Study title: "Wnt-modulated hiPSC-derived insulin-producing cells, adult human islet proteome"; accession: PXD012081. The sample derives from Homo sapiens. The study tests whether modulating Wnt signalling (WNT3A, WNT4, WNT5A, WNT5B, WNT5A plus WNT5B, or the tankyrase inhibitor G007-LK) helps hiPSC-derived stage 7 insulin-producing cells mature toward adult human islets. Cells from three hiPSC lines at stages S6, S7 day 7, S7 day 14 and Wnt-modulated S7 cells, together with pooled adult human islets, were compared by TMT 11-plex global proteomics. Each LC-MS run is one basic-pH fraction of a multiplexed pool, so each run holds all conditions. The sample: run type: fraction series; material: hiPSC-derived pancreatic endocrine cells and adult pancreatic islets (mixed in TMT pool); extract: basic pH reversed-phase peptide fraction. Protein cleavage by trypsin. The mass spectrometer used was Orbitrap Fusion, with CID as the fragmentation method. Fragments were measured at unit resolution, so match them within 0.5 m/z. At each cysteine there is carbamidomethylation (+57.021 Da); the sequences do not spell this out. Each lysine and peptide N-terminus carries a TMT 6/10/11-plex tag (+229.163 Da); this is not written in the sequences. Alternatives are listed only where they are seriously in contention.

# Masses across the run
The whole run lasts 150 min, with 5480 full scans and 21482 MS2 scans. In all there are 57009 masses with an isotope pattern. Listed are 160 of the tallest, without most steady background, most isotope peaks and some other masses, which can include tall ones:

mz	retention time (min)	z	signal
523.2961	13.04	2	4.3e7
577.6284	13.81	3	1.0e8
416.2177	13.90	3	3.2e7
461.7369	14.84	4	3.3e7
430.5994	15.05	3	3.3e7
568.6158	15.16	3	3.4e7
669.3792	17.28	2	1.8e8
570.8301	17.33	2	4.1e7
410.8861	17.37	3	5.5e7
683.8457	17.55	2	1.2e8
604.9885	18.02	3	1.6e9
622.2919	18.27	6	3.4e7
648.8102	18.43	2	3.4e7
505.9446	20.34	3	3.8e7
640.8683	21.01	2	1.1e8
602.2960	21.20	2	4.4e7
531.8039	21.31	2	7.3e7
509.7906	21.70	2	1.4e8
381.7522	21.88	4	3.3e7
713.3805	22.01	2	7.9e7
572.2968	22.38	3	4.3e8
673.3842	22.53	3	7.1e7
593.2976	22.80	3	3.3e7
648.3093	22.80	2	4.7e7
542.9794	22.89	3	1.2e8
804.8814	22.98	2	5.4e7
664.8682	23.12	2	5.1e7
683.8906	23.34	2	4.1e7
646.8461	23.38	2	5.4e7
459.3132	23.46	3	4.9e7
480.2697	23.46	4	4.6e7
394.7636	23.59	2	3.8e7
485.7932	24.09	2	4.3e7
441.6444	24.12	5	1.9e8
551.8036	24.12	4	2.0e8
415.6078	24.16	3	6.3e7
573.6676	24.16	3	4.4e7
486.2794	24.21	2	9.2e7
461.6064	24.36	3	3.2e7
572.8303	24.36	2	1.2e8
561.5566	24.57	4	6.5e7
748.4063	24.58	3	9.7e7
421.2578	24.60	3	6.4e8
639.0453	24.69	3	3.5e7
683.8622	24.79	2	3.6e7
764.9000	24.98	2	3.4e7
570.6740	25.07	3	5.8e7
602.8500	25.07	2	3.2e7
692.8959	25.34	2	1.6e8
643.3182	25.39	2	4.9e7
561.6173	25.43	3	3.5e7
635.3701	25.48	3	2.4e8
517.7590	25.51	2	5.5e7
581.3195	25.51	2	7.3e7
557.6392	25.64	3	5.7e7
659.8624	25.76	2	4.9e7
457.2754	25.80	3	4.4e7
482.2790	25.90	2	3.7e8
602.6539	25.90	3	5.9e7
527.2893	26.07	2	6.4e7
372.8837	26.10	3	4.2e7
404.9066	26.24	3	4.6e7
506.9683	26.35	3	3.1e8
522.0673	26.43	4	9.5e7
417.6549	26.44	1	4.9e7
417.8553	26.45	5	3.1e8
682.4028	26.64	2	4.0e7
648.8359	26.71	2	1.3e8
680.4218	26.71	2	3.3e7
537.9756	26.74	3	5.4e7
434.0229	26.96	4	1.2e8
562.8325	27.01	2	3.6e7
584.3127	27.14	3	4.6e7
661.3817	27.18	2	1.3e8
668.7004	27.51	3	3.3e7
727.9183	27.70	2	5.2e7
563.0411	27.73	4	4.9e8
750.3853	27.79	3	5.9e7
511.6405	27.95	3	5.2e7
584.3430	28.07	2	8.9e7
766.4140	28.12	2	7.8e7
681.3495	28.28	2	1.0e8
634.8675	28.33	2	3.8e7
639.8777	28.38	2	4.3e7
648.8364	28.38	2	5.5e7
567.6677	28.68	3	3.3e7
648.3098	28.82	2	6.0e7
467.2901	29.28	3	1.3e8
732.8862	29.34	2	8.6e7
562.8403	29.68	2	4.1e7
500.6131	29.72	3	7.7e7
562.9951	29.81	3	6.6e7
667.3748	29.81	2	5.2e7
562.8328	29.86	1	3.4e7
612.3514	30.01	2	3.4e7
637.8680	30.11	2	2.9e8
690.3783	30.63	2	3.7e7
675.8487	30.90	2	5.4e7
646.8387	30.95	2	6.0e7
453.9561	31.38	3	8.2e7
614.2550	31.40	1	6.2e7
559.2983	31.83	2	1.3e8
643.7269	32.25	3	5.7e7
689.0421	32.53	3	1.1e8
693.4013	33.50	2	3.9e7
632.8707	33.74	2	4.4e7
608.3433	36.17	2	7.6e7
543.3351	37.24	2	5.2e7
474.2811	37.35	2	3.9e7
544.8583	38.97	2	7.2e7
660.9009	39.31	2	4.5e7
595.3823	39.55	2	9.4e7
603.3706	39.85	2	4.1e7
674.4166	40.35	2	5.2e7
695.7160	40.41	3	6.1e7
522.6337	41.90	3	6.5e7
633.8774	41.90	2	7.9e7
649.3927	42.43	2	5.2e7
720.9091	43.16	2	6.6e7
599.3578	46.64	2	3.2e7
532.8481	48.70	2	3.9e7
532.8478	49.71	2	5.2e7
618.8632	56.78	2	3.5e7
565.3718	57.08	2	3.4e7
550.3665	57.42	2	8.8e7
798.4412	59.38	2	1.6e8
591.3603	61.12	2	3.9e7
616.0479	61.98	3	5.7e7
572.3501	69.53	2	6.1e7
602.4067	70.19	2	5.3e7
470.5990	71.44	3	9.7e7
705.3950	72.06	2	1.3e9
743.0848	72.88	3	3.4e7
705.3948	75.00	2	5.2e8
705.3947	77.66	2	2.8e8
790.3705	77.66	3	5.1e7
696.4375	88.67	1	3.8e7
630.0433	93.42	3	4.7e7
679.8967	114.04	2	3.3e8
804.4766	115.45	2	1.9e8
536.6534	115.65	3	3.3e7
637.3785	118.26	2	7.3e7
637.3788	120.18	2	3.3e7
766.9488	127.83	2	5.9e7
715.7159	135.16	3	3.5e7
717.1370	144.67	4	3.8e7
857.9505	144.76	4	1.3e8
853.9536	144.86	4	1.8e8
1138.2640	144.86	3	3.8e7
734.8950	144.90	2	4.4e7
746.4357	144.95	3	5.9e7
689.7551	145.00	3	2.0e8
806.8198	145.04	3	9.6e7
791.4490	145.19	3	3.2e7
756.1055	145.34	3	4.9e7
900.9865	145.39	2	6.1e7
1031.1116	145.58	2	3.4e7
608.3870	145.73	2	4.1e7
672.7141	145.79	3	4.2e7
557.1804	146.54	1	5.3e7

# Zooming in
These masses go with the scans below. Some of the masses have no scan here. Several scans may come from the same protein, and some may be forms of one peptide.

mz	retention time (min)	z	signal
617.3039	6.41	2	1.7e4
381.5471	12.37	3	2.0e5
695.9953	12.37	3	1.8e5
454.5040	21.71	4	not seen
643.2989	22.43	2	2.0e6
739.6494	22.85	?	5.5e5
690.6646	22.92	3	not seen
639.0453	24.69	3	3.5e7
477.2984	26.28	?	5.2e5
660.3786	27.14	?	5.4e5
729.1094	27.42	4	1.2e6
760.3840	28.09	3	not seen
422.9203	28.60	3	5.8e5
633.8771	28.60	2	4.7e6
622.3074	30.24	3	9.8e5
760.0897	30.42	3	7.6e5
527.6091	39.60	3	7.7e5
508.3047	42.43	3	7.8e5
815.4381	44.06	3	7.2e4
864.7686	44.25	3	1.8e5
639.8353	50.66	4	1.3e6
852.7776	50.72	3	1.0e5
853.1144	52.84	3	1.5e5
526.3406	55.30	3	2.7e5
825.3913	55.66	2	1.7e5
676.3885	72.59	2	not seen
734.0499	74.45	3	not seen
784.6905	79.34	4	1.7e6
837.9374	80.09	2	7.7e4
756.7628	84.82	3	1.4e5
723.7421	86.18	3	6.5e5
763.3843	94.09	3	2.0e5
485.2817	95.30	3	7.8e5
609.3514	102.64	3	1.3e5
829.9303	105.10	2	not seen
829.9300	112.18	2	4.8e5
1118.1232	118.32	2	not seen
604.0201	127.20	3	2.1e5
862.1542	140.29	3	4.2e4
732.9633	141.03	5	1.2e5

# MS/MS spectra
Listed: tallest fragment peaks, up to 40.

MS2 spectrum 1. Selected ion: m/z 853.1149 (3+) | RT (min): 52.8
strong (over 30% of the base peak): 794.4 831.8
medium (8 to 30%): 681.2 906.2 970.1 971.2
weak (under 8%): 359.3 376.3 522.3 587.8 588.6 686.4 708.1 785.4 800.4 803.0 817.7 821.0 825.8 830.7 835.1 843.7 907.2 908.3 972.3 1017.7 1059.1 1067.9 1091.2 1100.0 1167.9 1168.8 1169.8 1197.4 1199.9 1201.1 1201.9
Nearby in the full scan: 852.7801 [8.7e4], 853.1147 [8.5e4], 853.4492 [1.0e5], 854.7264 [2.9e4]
Possible identities: {"EYWM(+15.99)DPEGEMKPGRK selected as M+1": 0.98}
Source protein: Activated RNA polymerase II transcriptional coactivator p15 (SUB1, P53999)
Explained peaks: [(794.4, "y10++"), (970.1, "b5"), (681.2, "y8++"), (971.2, "b5 iso1"), (587.8, "y6++")]

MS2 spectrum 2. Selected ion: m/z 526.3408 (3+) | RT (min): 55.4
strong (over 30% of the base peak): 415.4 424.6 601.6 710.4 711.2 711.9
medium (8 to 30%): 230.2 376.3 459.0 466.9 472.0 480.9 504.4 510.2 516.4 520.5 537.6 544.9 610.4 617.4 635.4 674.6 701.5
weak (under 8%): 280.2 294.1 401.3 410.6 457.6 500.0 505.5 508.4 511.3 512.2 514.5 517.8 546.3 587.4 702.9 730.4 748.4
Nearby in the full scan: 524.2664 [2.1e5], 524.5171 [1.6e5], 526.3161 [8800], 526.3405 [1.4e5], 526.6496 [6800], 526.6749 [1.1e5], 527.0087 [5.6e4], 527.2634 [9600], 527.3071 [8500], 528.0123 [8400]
Possible identities: {"KLELMQK": 0.85, "KMELLQK": 0.10}
Source protein: Protein O-mannosyl-transferase TMTC4 (TMTC4, Q5T4D3)
Explained peaks (best match): [(415.4, "b3++"), (601.6, "b6++"), (504.4, "y2"), (520.5, "p-H2O+++"), (376.3, "y1"), (472.0, "b4++"), (537.6, "b5++"), (635.4, "y3"), (617.4, "y3-H2O"), (587.4, "b1"), (748.4, "y4"), (505.5, "y2 iso1")]

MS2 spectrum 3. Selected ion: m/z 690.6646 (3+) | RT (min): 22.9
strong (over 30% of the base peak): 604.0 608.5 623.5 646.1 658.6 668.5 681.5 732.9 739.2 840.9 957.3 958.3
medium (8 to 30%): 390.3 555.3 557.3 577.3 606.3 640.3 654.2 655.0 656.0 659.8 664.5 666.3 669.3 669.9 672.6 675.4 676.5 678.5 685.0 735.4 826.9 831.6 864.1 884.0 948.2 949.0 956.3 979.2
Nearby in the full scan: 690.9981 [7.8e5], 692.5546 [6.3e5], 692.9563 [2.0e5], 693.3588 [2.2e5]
Possible identities: {"SYQMPVRDEESESQR": 0.99}
Source protein: Protein phosphatase 1 regulatory subunit 12C (PPP1R12C, Q9BZL4)
Explained peaks: [(840.9, "b12++"), (732.9, "b10++"), (604.0, "b8++"), (668.5, "b9++"), (608.5, "b3"), (606.3, "y5"), (735.4, "y6"), (390.3, "y3"), (685.0, "p-H2O+++"), (666.3, "y11++")]

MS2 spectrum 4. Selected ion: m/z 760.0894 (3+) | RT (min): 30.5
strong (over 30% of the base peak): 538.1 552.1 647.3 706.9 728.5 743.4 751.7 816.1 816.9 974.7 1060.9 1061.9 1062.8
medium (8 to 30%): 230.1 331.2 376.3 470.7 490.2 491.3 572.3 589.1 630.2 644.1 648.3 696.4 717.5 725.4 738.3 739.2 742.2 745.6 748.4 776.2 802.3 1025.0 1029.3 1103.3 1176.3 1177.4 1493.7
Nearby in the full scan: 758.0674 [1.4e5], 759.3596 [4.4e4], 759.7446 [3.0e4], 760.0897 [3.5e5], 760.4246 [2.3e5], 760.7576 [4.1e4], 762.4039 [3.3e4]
Possible identities: {"TPKPGYPSSEEPSSK": 0.99}
Source protein: Protein FAM193B (FAM193B, Q96PV7)
Explained peaks: [(647.3, "y4"), (974.7, "y14++"), (816.9, "b11++"), (552.1, "b6++"), (751.7, "b10++"), (648.3, "y4 iso1"), (376.3, "y1"), (738.3, "y12-H2O++"), (644.1, "b8++"), (589.1, "y9++"), (776.2, "y5"), (331.2, "b1"), (630.2, "y4-NH3"), (470.7, "b5++"), (1493.7, "y12")]

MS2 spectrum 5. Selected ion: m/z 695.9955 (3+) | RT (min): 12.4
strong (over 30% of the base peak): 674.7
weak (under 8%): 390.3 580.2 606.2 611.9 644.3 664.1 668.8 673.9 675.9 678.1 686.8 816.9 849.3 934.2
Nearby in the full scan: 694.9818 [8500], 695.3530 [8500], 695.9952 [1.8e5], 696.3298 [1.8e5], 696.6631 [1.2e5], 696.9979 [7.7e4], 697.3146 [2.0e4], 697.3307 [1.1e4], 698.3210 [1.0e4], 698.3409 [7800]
Possible identities: {"SYQM(+15.99)PVRDEESESQR": 0.90}
Source protein: Protein phosphatase 1 regulatory subunit 12C (PPP1R12C, Q9BZL4)
Explained peaks: no assignments

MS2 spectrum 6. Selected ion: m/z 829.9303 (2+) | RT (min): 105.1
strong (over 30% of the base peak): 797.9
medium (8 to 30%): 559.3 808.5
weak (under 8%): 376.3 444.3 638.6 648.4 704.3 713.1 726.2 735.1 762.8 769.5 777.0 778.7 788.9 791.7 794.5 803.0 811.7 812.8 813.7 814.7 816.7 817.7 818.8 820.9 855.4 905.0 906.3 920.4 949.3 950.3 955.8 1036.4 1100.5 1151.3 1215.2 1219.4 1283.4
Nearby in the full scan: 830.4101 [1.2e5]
Possible identities: {"VDDAM(+15.99)LMFDK": 0.95}
Source protein: RNA-binding protein Musashi homolog 1 (MSI1, O43347)
Explained peaks: [(559.3, "b3"), (376.3, "y1"), (820.9, "p-H2O++"), (1100.5, "y7"), (1283.4, "b9"), (769.5, "y4"), (444.3, "b2"), (638.6, "y3")]

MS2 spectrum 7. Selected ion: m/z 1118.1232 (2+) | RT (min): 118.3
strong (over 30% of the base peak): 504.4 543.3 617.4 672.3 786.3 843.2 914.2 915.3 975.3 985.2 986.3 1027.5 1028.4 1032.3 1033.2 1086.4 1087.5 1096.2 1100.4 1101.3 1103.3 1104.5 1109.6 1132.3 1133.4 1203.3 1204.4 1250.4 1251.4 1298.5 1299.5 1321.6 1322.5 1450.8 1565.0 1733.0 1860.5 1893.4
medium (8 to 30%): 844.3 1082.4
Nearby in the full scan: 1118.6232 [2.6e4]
Possible identities: {"IAEENGAAFAGGTSLIQK": 0.99}
Source protein: Large ribosomal subunit protein uL1m (MRPL1, Q9BYD6)
Explained peaks: [(985.2, "b8"), (1032.3, "y8"), (914.2, "b7"), (1033.2, "y8 iso1"), (1250.4, "y10"), (1103.3, "y9"), (1203.3, "b10"), (915.3, "b7 iso1"), (672.3, "b4"), (1321.6, "y11"), (1132.3, "b9"), (843.2, "b6"), (786.3, "b5"), (975.3, "y7"), (543.3, "b3 or y9-H2O++")]

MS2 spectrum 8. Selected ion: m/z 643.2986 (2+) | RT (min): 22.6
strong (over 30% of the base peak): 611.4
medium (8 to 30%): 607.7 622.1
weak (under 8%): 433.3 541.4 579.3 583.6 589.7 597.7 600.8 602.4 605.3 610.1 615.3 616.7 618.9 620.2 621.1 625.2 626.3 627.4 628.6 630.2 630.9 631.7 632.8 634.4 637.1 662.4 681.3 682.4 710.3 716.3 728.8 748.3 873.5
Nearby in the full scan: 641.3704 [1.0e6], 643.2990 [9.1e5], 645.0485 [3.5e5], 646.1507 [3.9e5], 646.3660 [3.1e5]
Possible identities: {"M(+15.99)IDMGSACR": 0.60, "other": 0.40}
Source protein: Kinesin-like protein KIF2C (KIF2C, Q99661), if the peptide is right
Explained peaks: [(681.3, "y6"), (634.4, "p-H2O++"), (605.3, "b3"), (682.4, "y6 iso1")]

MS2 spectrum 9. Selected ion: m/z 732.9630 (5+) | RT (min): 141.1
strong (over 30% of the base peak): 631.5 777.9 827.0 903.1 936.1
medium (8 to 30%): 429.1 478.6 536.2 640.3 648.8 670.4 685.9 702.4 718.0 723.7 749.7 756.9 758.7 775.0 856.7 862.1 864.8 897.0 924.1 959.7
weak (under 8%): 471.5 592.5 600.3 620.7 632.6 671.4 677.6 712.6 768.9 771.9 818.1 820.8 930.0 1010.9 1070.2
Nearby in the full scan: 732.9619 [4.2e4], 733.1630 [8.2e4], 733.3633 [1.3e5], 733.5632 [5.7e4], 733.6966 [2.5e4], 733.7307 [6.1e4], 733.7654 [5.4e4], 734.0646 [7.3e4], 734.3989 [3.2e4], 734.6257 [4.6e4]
Possible identities: {"LQCPQVDLFYLHAPDHGTPVEETLHACQR": 0.99}
Source protein: Aflatoxin B1 aldehyde reductase member 2 (AKR7A2, O43488)
Explained peaks: [(903.1, "y23+++"), (827.0, "y21+++"), (936.1, "y24+++"), (631.5, "b3"), (777.9, "y20+++"), (924.1, "y16++"), (856.7, "b5"), (670.4, "y11++"), (685.9, "y18+++"), (723.7, "y19+++"), (775.0, "b18+++"), (959.7, "y17++"), (640.3, "y17+++"), (1010.9, "y26+++"), (471.5, "b2"), (632.6, "b3 iso1"), (818.1, "y14++")]

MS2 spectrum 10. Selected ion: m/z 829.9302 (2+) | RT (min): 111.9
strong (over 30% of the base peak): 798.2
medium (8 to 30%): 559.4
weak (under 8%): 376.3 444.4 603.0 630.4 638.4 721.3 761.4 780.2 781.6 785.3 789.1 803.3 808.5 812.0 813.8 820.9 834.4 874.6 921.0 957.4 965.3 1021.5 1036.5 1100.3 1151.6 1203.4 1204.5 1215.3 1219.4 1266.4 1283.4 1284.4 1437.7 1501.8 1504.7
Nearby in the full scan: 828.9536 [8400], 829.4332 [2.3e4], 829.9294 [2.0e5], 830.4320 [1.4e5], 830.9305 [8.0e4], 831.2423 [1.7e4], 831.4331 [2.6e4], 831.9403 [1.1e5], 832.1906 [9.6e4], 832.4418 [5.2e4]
Same precursor as scan 6, but 7 min later. A modification may sit on another residue here, which would move the fragments between the two sites. Shared peaks include that scan's b2, b3, b9, y1 and y3.
Possible identities: {"VDDAMLM(+15.99)FDK": 0.99}
Source protein: RNA-binding protein Musashi homolog 1 (MSI1, O43347)
Explained peaks: [(559.4, "b3"), (376.3, "y1"), (1283.4, "b9"), (820.9, "p-H2O++"), (444.4, "b2"), (874.6, "b6"), (761.4, "b5"), (1151.6, "b8-NH3"), (638.4, "y3"), (1284.4, "b9 iso1"), (1021.5, "b7")]

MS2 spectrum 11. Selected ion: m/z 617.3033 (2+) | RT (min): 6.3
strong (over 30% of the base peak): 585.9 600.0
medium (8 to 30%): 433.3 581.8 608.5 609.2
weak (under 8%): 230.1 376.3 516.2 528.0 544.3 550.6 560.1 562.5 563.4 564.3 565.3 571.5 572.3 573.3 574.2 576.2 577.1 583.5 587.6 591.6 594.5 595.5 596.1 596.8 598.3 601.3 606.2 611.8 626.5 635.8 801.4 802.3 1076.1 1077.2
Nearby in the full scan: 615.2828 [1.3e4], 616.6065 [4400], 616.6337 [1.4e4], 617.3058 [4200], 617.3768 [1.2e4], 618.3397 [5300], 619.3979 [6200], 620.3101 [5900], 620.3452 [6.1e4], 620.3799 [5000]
Possible identities: unassigned

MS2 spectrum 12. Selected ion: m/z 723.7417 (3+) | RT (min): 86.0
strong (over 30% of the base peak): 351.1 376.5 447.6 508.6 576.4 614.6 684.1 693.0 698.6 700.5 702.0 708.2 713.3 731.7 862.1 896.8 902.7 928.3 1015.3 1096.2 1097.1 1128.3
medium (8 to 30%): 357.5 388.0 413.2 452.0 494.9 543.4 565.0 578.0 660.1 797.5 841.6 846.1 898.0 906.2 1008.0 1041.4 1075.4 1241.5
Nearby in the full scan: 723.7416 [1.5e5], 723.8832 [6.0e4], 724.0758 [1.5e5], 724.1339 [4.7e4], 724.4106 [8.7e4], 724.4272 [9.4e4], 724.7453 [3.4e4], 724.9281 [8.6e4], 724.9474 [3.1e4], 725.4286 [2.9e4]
Possible identities: {"ELAACQLLISQHEAK": 0.99}
Source protein: Kinesin heavy chain isoform 5C (KIF5C, O60282)
Explained peaks: [(698.6, "y10++"), (508.6, "b7++"), (447.6, "y2"), (713.3, "y4"), (928.3, "y6"), (862.1, "b13++"), (902.7, "b6"), (576.4, "y3"), (376.5, "y1"), (614.6, "b4"), (797.5, "b12++"), (565.0, "b8++"), (906.2, "y14++"), (543.4, "b3"), (357.5, "y4++"), (452.0, "b6++"), (841.6, "y5"), (388.0, "b5++"), (578.0, "y8++")]

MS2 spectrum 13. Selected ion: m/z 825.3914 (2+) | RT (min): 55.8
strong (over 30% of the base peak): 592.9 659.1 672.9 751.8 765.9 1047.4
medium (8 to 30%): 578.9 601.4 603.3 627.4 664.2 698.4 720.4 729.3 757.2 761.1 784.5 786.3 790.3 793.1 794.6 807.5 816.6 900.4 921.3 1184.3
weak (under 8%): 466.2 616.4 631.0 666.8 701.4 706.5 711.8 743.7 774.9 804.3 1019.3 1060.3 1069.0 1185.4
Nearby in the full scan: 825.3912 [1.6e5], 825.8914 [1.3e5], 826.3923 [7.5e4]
Possible identities: {"NANSLGGGFHCWT": 0.99}
Source protein: Glycine amidinotransferase, mitochondrial (GATM, P50440)
Explained peaks: [(672.9, "b11++"), (765.9, "b12++"), (1047.4, "b9"), (592.9, "b10++"), (1184.3, "b10"), (807.5, "y6"), (816.6, "p-H2O++"), (729.3, "b5"), (900.4, "b8"), (921.3, "y8"), (603.3, "y4"), (786.3, "b6"), (701.4, "a5"), (616.4, "b4"), (466.2, "y3"), (1185.4, "b10 iso1")]

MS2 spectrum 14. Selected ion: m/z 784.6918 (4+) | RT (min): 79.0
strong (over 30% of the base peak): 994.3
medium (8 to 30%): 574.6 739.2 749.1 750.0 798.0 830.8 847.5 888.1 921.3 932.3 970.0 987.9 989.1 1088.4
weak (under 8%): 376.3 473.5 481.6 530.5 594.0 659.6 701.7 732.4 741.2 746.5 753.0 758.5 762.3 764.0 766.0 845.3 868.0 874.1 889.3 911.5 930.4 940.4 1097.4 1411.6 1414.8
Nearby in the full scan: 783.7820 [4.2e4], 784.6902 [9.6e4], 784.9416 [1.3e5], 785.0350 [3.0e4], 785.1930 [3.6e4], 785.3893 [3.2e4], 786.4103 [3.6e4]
Possible identities: {"IEENSLKEEESIEGEKEVK": 0.99}
Source protein: Chromodomain-helicase-DNA-binding protein 4 (CHD4, Q14839)
Explained peaks: [(932.3, "y18+++ or y12++"), (574.6, "y6++"), (1088.4, "b15++"), (830.8, "b10++"), (888.1, "b17+++"), (739.2, "y9++"), (921.3, "b18+++ or b12-H2O++"), (766.0, "b9++"), (868.0, "y11++"), (481.6, "y4++"), (741.2, "y13+++"), (874.1, "b11++"), (376.3, "y1"), (930.4, "b12++")]

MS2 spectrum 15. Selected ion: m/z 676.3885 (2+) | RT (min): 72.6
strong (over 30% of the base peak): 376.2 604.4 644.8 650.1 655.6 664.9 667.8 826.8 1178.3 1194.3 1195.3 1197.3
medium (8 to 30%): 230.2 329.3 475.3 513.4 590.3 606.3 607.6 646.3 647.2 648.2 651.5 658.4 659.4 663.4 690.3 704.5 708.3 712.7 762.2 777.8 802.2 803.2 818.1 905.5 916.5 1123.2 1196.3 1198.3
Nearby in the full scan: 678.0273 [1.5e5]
Possible identities: unassigned

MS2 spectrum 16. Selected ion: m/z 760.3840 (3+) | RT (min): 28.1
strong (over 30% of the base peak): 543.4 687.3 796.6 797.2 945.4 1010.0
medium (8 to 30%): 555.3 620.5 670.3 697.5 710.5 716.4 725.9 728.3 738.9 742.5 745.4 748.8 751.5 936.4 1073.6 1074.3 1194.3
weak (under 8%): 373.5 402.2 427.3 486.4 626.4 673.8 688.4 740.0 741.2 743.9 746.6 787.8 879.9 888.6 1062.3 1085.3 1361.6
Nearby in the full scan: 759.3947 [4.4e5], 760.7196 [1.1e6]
Possible identities: {"HHLQPENPGPGGAAPSLEQN": 0.99}
Source protein: Ribosomal RNA processing protein 1 homolog B (RRP1B, Q14684)
Explained peaks: [(797.2, "b14++"), (1010.0, "b18++"), (687.3, "y6"), (543.4, "b7++"), (945.4, "b17++"), (725.9, "b12++"), (620.5, "b9++"), (745.4, "b4"), (728.3, "b4-NH3"), (716.4, "b19+++"), (697.5, "b11++"), (1194.3, "y13"), (1074.3, "b19++"), (936.4, "b17-H2O++"), (670.3, "y6-NH3"), (688.4, "y6 iso1"), (1085.3, "b7"), (673.8, "b18+++"), (787.8, "b14-H2O++")]

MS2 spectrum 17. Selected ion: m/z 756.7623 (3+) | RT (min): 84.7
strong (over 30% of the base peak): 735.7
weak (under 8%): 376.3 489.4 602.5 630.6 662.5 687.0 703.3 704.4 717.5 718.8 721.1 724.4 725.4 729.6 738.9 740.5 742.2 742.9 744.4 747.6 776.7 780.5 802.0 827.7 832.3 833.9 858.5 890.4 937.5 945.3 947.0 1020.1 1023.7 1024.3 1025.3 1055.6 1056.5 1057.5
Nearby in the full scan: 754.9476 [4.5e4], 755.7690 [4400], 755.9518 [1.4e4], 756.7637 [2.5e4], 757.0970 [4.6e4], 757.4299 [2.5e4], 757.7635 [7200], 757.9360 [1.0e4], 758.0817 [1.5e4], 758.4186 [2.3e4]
Possible identities: {"TGSM(+15.99)SKQELDDILK": 0.75, "SGSM(+15.99)TKQELDDILK": 0.20}
Source protein: Chromodomain-helicase-DNA-binding protein 4 (CHD4, Q14839), if the peptide is right
Explained peaks (best match): [(833.9, "b11++"), (776.7, "b10++"), (717.5, "y4"), (602.5, "y3"), (662.5, "b8++"), (376.3, "y1"), (947.0, "b13++")]

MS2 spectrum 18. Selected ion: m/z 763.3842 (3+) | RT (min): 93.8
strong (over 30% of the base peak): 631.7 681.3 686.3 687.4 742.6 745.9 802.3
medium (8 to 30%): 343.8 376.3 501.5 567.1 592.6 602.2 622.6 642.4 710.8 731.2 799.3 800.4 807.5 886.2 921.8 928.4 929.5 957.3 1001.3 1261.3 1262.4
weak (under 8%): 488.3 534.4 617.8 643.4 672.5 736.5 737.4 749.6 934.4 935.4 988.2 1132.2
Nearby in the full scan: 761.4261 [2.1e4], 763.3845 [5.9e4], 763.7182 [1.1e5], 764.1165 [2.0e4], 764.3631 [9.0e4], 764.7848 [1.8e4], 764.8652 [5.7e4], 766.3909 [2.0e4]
Possible identities: {"ITAQENDMEVELPAAANSR": 0.99}
Source protein: Kinesin-like protein KIF2C (KIF2C, Q99661)
Explained peaks: [(686.3, "y7"), (681.3, "b10++"), (631.7, "b9++"), (802.3, "b12++"), (687.4, "y7 iso1"), (799.3, "y8"), (928.4, "y9"), (1261.3, "b9"), (957.3, "b16++"), (1001.3, "b7"), (921.8, "b15++"), (343.8, "y7++"), (376.3, "y3"), (929.5, "y9 iso1"), (1262.4, "b9 iso1"), (886.2, "b6 or b14++"), (800.4, "y8 iso1"), (736.5, "b11-H2O++")]

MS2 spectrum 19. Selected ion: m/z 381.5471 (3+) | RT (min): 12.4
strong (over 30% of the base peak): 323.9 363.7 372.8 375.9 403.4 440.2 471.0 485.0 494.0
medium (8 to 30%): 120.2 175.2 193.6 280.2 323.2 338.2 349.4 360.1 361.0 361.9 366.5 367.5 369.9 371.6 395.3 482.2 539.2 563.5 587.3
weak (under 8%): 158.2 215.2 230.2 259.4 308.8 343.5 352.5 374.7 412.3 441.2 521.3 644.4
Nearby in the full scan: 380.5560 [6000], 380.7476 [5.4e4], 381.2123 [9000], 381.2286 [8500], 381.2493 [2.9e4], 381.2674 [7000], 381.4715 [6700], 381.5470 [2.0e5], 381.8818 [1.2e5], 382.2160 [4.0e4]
Possible identities: {"RAFGSGYR": 0.99}
Source protein: Eukaryotic translation initiation factor 4B (EIF4B, P23588)
Explained peaks: [(485.0, "b7++"), (375.9, "p-H2O+++"), (403.4, "b6++"), (539.2, "y5"), (395.3, "y3"), (482.2, "y4"), (175.2, "y1"), (120.2, "immonium F"), (193.6, "b1++"), (587.3, "b3-NH3"), (338.2, "y2"), (374.7, "b5++"), (521.3, "y5-H2O"), (644.4, "b4-NH3")]

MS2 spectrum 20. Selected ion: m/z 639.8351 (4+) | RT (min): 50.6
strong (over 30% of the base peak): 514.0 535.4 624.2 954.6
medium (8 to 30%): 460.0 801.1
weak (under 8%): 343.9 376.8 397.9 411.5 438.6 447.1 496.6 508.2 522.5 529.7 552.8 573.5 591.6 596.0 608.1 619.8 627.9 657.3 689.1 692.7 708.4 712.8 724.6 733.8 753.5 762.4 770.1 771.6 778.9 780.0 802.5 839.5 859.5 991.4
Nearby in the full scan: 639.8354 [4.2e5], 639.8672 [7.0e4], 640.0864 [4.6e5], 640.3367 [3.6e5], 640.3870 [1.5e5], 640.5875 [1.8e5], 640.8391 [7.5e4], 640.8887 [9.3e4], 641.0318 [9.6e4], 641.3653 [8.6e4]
Possible identities: {"EYWMDPEGEM(+15.99)KPGRK": 0.99}
Source protein: Activated RNA polymerase II transcriptional coactivator p15 (SUB1, P53999)
Explained peaks: [(535.4, "y10+++"), (954.6, "b5"), (460.0, "y8+++"), (708.4, "b3"), (689.1, "y8++")]

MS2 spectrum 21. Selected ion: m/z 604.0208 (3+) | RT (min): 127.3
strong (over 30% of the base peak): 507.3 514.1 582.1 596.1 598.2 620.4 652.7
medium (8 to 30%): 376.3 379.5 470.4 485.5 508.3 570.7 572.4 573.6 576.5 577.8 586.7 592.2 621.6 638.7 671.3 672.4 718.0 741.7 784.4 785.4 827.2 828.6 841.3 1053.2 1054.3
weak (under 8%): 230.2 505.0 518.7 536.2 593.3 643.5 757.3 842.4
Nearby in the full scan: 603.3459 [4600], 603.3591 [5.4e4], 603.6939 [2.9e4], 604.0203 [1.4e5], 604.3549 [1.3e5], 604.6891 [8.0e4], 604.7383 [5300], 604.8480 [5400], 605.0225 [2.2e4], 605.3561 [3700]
Possible identities: {"VGWVLGPDHIMK": 0.99}
Source protein: Kynurenine--oxoglutarate transaminase 1 (KYAT1, Q16773)
Explained peaks: [(507.3, "y2"), (596.1, "b9++"), (620.4, "y3"), (652.7, "b10++"), (598.2, "p-H2O+++"), (514.1, "y7++"), (508.3, "y2 iso1"), (376.3, "y1"), (784.4, "b5"), (379.5, "y4++"), (671.3, "b4"), (841.3, "b6"), (586.7, "b9-H2O++"), (485.5, "y6++"), (570.7, "y8++"), (785.4, "b5 iso1"), (718.0, "b11++"), (741.7, "y11++"), (572.4, "b3"), (672.4, "b4 iso1"), (842.4, "b6 iso1"), (505.0, "y7-H2O++"), (757.3, "y4")]

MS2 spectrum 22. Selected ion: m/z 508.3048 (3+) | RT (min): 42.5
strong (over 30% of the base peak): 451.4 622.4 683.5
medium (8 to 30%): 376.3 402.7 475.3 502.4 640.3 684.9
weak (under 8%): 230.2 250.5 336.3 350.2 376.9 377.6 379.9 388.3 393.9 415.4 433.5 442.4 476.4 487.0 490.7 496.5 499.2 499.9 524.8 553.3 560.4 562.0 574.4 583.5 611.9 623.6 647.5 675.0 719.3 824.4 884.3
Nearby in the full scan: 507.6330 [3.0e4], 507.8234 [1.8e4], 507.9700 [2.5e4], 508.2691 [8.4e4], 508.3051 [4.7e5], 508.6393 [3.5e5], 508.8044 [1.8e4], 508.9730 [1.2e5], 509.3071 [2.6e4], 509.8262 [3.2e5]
Possible identities: {"LRAESDFVK": 0.99}
Source protein: Ribosomal RNA processing protein 1 homolog B (RRP1B, Q14684)
Explained peaks: [(451.4, "b6++"), (622.4, "y3"), (376.3, "y1"), (475.3, "y2"), (502.4, "p-H2O+++"), (350.2, "b4++"), (524.8, "b7++"), (574.4, "b8++"), (824.4, "y5"), (476.4, "y2 iso1"), (553.3, "b3-NH3")]

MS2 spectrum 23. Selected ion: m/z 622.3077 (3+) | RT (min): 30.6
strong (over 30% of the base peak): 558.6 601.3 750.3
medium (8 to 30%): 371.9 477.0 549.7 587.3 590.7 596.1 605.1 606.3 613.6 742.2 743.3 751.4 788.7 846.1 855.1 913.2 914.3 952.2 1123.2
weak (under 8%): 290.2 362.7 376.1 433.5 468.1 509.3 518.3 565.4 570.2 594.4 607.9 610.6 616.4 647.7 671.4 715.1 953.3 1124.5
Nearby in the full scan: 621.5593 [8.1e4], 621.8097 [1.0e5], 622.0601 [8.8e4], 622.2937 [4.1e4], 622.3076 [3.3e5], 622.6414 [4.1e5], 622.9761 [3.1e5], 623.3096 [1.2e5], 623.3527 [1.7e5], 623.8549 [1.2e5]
Possible identities: {"YNQDYPIHSVEDR": 0.99}
Source protein: Glycine amidinotransferase, mitochondrial (GATM, P50440)
Explained peaks: [(558.6, "y9++"), (750.3, "b4"), (751.4, "b4 iso1"), (605.1, "y5"), (477.0, "y8++"), (742.2, "y6"), (788.7, "b11++"), (913.2, "b5"), (846.1, "b12++"), (371.9, "y6++"), (549.7, "y9-NH3++ or y9-H2O++"), (855.1, "y7"), (952.2, "y8"), (743.3, "y6 iso1"), (1123.2, "b7"), (290.2, "y2"), (953.3, "y8 iso1"), (362.7, "y6-H2O++"), (616.4, "p-H2O+++"), (518.3, "y4")]

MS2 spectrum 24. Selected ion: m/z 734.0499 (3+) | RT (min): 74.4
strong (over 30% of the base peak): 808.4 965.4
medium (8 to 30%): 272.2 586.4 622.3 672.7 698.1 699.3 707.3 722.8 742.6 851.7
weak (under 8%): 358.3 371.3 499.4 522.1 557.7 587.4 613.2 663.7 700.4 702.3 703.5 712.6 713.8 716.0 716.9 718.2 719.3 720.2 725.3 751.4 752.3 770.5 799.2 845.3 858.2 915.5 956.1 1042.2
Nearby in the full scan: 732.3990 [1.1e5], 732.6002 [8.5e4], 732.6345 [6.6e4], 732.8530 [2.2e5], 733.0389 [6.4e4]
Possible identities: {"QPSGDSGLAAETSAISQVPR": 0.99}
Source protein: Isoform 2 of B-cell CLL/lymphoma 7 protein family member A (BCL7A, Q4VC05-2)
Explained peaks: [(965.4, "b18++"), (808.4, "b15++"), (742.6, "b14-H2O++"), (851.7, "b16++"), (586.4, "y5"), (272.2, "y2"), (699.3, "y6"), (707.3, "b13-H2O++ or b13-NH3++"), (672.7, "b12++"), (622.3, "b11++"), (499.4, "y4"), (371.3, "y3"), (716.0, "b13++"), (770.5, "y7"), (587.4, "y5 iso1"), (915.5, "b17++"), (751.4, "b14++"), (956.1, "b18-H2O++"), (358.3, "b1")]

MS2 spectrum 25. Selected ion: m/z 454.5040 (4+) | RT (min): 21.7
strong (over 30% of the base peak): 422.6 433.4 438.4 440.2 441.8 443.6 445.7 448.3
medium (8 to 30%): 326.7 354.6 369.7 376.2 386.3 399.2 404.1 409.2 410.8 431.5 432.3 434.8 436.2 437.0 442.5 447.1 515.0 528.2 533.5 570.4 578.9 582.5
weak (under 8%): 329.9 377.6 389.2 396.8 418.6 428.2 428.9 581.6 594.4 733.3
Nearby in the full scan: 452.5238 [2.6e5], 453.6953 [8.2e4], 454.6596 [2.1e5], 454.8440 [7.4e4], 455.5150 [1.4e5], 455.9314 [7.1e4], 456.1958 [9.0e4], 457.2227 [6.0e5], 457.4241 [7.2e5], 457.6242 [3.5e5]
Possible identities: {"KALEQQMESHR": 0.95}
Source protein: Kinesin heavy chain isoform 5C (KIF5C, O60282)
Explained peaks: [(578.9, "b6++"), (515.0, "b5++"), (528.2, "y4"), (399.2, "y3")]

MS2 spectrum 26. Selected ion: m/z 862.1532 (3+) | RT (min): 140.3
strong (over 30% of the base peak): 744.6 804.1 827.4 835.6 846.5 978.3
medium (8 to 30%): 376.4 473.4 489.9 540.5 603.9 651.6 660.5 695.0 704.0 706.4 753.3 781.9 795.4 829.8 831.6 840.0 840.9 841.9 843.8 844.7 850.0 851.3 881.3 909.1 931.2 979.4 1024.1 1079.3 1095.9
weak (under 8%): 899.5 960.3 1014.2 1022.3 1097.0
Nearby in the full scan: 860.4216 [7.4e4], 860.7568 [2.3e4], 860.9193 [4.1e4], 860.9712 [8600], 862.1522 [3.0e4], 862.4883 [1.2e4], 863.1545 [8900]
Possible identities: {"KVYEEVLSVTPN(+0.98)DGFAK": 0.90}
Source protein: Aspartyl/asparaginyl beta-hydroxylase (ASPH, Q12797)
Explained peaks: [(804.1, "b10++ or y13++"), (978.3, "y7"), (704.0, "b8++"), (695.0, "b8-H2O++"), (979.4, "y7 iso1"), (603.9, "b6++"), (489.9, "b4++ or y7++"), (1079.3, "y8"), (843.8, "b11-NH3++ or b11-H2O++"), (881.3, "y6"), (1095.9, "b16-H2O++"), (540.5, "y8++"), (753.3, "b9++")]

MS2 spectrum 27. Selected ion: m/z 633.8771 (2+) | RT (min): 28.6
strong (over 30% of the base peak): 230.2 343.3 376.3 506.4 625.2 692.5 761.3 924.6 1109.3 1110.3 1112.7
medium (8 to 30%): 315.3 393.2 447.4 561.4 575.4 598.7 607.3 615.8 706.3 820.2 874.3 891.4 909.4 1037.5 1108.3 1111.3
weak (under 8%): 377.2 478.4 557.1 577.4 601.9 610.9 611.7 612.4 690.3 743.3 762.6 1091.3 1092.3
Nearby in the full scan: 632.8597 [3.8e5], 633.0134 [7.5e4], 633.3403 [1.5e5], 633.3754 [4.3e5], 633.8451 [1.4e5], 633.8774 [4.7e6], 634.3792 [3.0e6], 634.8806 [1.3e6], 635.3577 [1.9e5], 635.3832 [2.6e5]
Possible identities: {"YLADQAK": 0.98}
Source protein: DNA excision repair protein ERCC-6 (ERCC6, Q03468)
Explained peaks: [(625.2, "p-H2O++"), (761.3, "y5"), (506.4, "b2"), (376.3, "y1"), (692.5, "b4"), (891.4, "b6"), (447.4, "y2"), (575.4, "y3"), (820.2, "b5"), (874.3, "y6 or b6-NH3"), (393.2, "b1"), (478.4, "a2"), (377.2, "y1 iso1"), (577.4, "b3"), (690.3, "y4"), (743.3, "y5-H2O")]

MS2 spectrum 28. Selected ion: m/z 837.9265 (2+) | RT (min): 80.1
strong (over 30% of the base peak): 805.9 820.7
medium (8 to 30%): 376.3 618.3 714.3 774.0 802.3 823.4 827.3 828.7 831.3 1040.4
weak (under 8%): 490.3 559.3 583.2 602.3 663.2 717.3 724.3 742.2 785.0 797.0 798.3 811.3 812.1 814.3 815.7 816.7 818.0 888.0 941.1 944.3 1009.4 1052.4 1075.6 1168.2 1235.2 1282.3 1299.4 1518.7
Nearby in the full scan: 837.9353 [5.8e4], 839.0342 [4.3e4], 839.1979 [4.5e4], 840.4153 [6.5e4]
Possible identities: {"VDDAM(+15.99)LM(+15.99)FDK": 0.90}
Source protein: RNA-binding protein Musashi homolog 1 (MSI1, O43347)
Explained peaks: [(828.7, "p-H2O++"), (376.3, "y1"), (559.3, "b3"), (602.3, "a4")]

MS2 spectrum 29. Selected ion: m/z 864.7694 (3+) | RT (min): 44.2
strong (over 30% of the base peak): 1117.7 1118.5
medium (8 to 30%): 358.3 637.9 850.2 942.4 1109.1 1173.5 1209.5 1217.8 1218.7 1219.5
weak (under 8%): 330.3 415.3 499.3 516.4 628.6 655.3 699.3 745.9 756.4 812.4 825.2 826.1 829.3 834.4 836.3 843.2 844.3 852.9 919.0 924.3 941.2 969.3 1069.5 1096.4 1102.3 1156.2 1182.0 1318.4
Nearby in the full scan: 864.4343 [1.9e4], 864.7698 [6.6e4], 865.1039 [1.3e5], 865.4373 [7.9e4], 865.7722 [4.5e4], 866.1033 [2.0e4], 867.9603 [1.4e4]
Possible identities: {"QPTVTSVCSETSQELAEGQRR": 0.99}
Source protein: PDZ and LIM domain protein 5 (PDLIM5, Q96HC4)
Explained peaks: [(1117.7, "y20++"), (1109.1, "y20-H2O++"), (1209.5, "b20++"), (358.3, "b1"), (637.9, "y11++"), (1173.5, "y10"), (942.4, "b7"), (843.2, "b6"), (969.3, "y17++"), (829.3, "y7"), (699.3, "y6-NH3"), (655.3, "b4"), (1318.4, "b10"), (1102.3, "b8"), (415.3, "y7++"), (812.4, "y7-NH3"), (756.4, "b5"), (924.3, "b7-H2O"), (844.3, "b6 iso1"), (919.0, "y16++")]

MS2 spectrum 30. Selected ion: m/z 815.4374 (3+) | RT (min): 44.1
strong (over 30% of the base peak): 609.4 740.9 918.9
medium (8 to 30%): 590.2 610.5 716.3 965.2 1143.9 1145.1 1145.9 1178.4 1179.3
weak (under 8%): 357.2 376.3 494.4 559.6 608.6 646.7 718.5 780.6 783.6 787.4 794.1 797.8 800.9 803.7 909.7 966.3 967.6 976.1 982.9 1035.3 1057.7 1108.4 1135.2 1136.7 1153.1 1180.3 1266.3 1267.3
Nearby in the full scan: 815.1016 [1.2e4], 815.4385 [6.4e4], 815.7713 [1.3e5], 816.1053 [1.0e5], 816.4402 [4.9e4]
Possible identities: {"TYDPSGDSTLPTCSKK": 0.99}
Source protein: Nucleolar protein 58 (NOP58, Q9Y2X3)
Explained peaks: [(918.9, "y13++"), (609.4, "b3"), (740.9, "y9++"), (590.2, "y6++"), (716.3, "y2-NH3"), (1178.4, "y6"), (610.5, "b3 iso1"), (1179.3, "y6 iso1"), (965.2, "b7"), (966.3, "b7 iso1"), (797.8, "y10++"), (1266.3, "b10"), (1267.3, "b10 iso1"), (803.7, "b13-H2O++"), (1153.1, "b9"), (976.1, "y14++")]

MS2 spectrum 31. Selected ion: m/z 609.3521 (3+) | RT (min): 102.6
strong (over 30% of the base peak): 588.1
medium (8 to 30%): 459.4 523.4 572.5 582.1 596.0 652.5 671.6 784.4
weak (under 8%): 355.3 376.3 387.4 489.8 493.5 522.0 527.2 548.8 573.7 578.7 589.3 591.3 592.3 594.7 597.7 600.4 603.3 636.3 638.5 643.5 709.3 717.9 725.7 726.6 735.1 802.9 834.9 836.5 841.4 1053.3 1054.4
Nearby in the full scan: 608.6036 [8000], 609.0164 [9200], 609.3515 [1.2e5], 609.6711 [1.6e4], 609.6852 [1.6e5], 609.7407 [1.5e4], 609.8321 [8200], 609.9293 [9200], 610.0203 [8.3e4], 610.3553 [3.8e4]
Relative to scan 21, this peptide measures about 15.99 Da heavier. The peaks in common include that scan's b3, b4, b5, b6, b9++, b10++ and y1. Shifted by that mass, divided by the ion's charge: that scan's y2 to 523.4, y3 to 636.3, y6++ to 493.5, y7++ to 522.0.
Possible identities: {"VGWVLGPDHIM(+15.99)K": 0.99}
Source protein: Kynurenine--oxoglutarate transaminase 1 (KYAT1, Q16773)
Explained peaks: [(596.0, "b9++"), (652.5, "b10++"), (523.4, "y2"), (572.5, "b3"), (671.6, "b4"), (784.4, "b5"), (522.0, "y7++"), (841.4, "b6"), (636.3, "y3"), (376.3, "y1"), (493.5, "y6++")]

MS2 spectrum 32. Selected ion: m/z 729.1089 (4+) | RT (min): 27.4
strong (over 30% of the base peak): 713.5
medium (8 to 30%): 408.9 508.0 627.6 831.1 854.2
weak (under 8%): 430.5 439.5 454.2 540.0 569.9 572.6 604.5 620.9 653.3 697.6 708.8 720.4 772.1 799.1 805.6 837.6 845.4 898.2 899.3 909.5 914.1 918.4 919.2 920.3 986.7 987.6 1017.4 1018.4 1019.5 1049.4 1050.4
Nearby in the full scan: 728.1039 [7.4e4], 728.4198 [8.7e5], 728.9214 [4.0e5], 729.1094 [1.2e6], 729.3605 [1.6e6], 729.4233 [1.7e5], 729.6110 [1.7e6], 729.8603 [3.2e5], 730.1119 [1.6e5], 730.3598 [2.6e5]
Possible identities: {"KNDM(+15.99)DEPPSGDFGGDEEKSR": 0.90}
Source protein: Chromodomain-helicase-DNA-binding protein 4 (CHD4, Q14839)
Explained peaks: [(713.5, "y11++"), (627.6, "y9++"), (854.2, "y14++"), (831.1, "b11++"), (408.9, "b3++"), (540.0, "b5++"), (909.5, "y15-H2O++"), (604.5, "b6++"), (805.6, "y13++"), (918.4, "y15++")]

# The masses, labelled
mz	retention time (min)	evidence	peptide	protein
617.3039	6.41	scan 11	unknown	-
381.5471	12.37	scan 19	RAFGSGYR	EIF4B
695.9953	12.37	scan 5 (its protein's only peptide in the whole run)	SYQM(+15.99)PVRDEESESQR	PPP1R12C (rests on one peptide)
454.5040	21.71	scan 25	KALEQQMESHR	KIF5C
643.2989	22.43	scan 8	M(+15.99)IDMGSACR (uncertain)	KIF2C, if the peptide is right
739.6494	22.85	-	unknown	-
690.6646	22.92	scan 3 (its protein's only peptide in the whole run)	SYQMPVRDEESESQR	PPP1R12C (rests on one peptide)
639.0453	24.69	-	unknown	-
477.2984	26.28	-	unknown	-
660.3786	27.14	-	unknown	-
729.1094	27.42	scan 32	KNDM(+15.99)DEPPSGDFGGDEEKSR	CHD4
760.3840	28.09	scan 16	HHLQPENPGPGGAAPSLEQN	RRP1B
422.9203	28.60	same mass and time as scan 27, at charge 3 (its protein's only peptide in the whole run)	YLADQAK	ERCC6 (rests on one peptide)
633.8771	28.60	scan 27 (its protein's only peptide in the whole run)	YLADQAK	ERCC6 (rests on one peptide)
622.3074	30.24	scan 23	YNQDYPIHSVEDR	GATM
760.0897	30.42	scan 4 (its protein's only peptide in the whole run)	TPKPGYPSSEEPSSK	FAM193B (rests on one peptide)
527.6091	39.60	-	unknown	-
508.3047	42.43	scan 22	LRAESDFVK	RRP1B
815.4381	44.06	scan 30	TYDPSGDSTLPTCSKK	NOP58
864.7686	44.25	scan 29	QPTVTSVCSETSQELAEGQRR	PDLIM5
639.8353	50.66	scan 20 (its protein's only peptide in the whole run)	EYWMDPEGEM(+15.99)KPGRK	SUB1 (rests on one peptide)
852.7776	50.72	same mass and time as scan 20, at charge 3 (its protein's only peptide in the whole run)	EYWMDPEGEM(+15.99)KPGRK	SUB1 (rests on one peptide)
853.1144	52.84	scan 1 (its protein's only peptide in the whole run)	EYWM(+15.99)DPEGEMKPGRK selected as M+1	SUB1 (rests on one peptide)
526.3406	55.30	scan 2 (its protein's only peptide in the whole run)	KLELMQK	TMTC4 (rests on one peptide)
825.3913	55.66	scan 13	NANSLGGGFHCWT	GATM
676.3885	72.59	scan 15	unknown	-
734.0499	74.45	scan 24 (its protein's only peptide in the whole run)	QPSGDSGLAAETSAISQVPR	BCL7A (rests on one peptide)
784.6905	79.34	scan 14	IEENSLKEEESIEGEKEVK	CHD4
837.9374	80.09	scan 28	VDDAM(+15.99)LM(+15.99)FDK	MSI1
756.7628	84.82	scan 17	TGSM(+15.99)SKQELDDILK (uncertain)	CHD4, if the peptide is right
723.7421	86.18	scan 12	ELAACQLLISQHEAK	KIF5C
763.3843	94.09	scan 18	ITAQENDMEVELPAAANSR	KIF2C
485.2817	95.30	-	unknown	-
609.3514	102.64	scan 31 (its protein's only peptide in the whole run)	VGWVLGPDHIM(+15.99)K	KYAT1 (rests on one peptide)
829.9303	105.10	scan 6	VDDAM(+15.99)LMFDK	MSI1
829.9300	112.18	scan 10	VDDAMLM(+15.99)FDK	MSI1
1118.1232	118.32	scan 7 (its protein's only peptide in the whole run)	IAEENGAAFAGGTSLIQK	MRPL1 (rests on one peptide)
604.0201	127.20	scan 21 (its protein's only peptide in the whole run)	VGWVLGPDHIMK	KYAT1 (rests on one peptide)
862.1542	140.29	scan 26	KVYEEVLSVTPN(+0.98)DGFAK	ASPH
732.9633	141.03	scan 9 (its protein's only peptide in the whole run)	LQCPQVDLFYLHAPDHGTPVEETLHACQR	AKR7A2 (rests on one peptide)

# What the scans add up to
- Scans 12 and 25: 2 peptides of Kinesin heavy chain isoform 5C (KIF5C, O60282). These scans cover residues 625-639 and 701-711 of its 957 residues.
- Scans 13 and 23: 2 peptides of Glycine amidinotransferase, mitochondrial (GATM, P50440). These scans cover residues 223-235 and 397-409 of its 423 residues.
- Scans 14 and 32: 2 peptides of Chromodomain-helicase-DNA-binding protein 4 (CHD4, Q14839). These scans cover residues 577-596 and 1566-1584 of its 1912 residues. Scan 17 may belong here too.
- Scans 16 and 22: 2 peptides of Ribosomal RNA processing protein 1 homolog B (RRP1B, Q14684). These scans cover residues 407-426 and 636-644 of its 758 residues.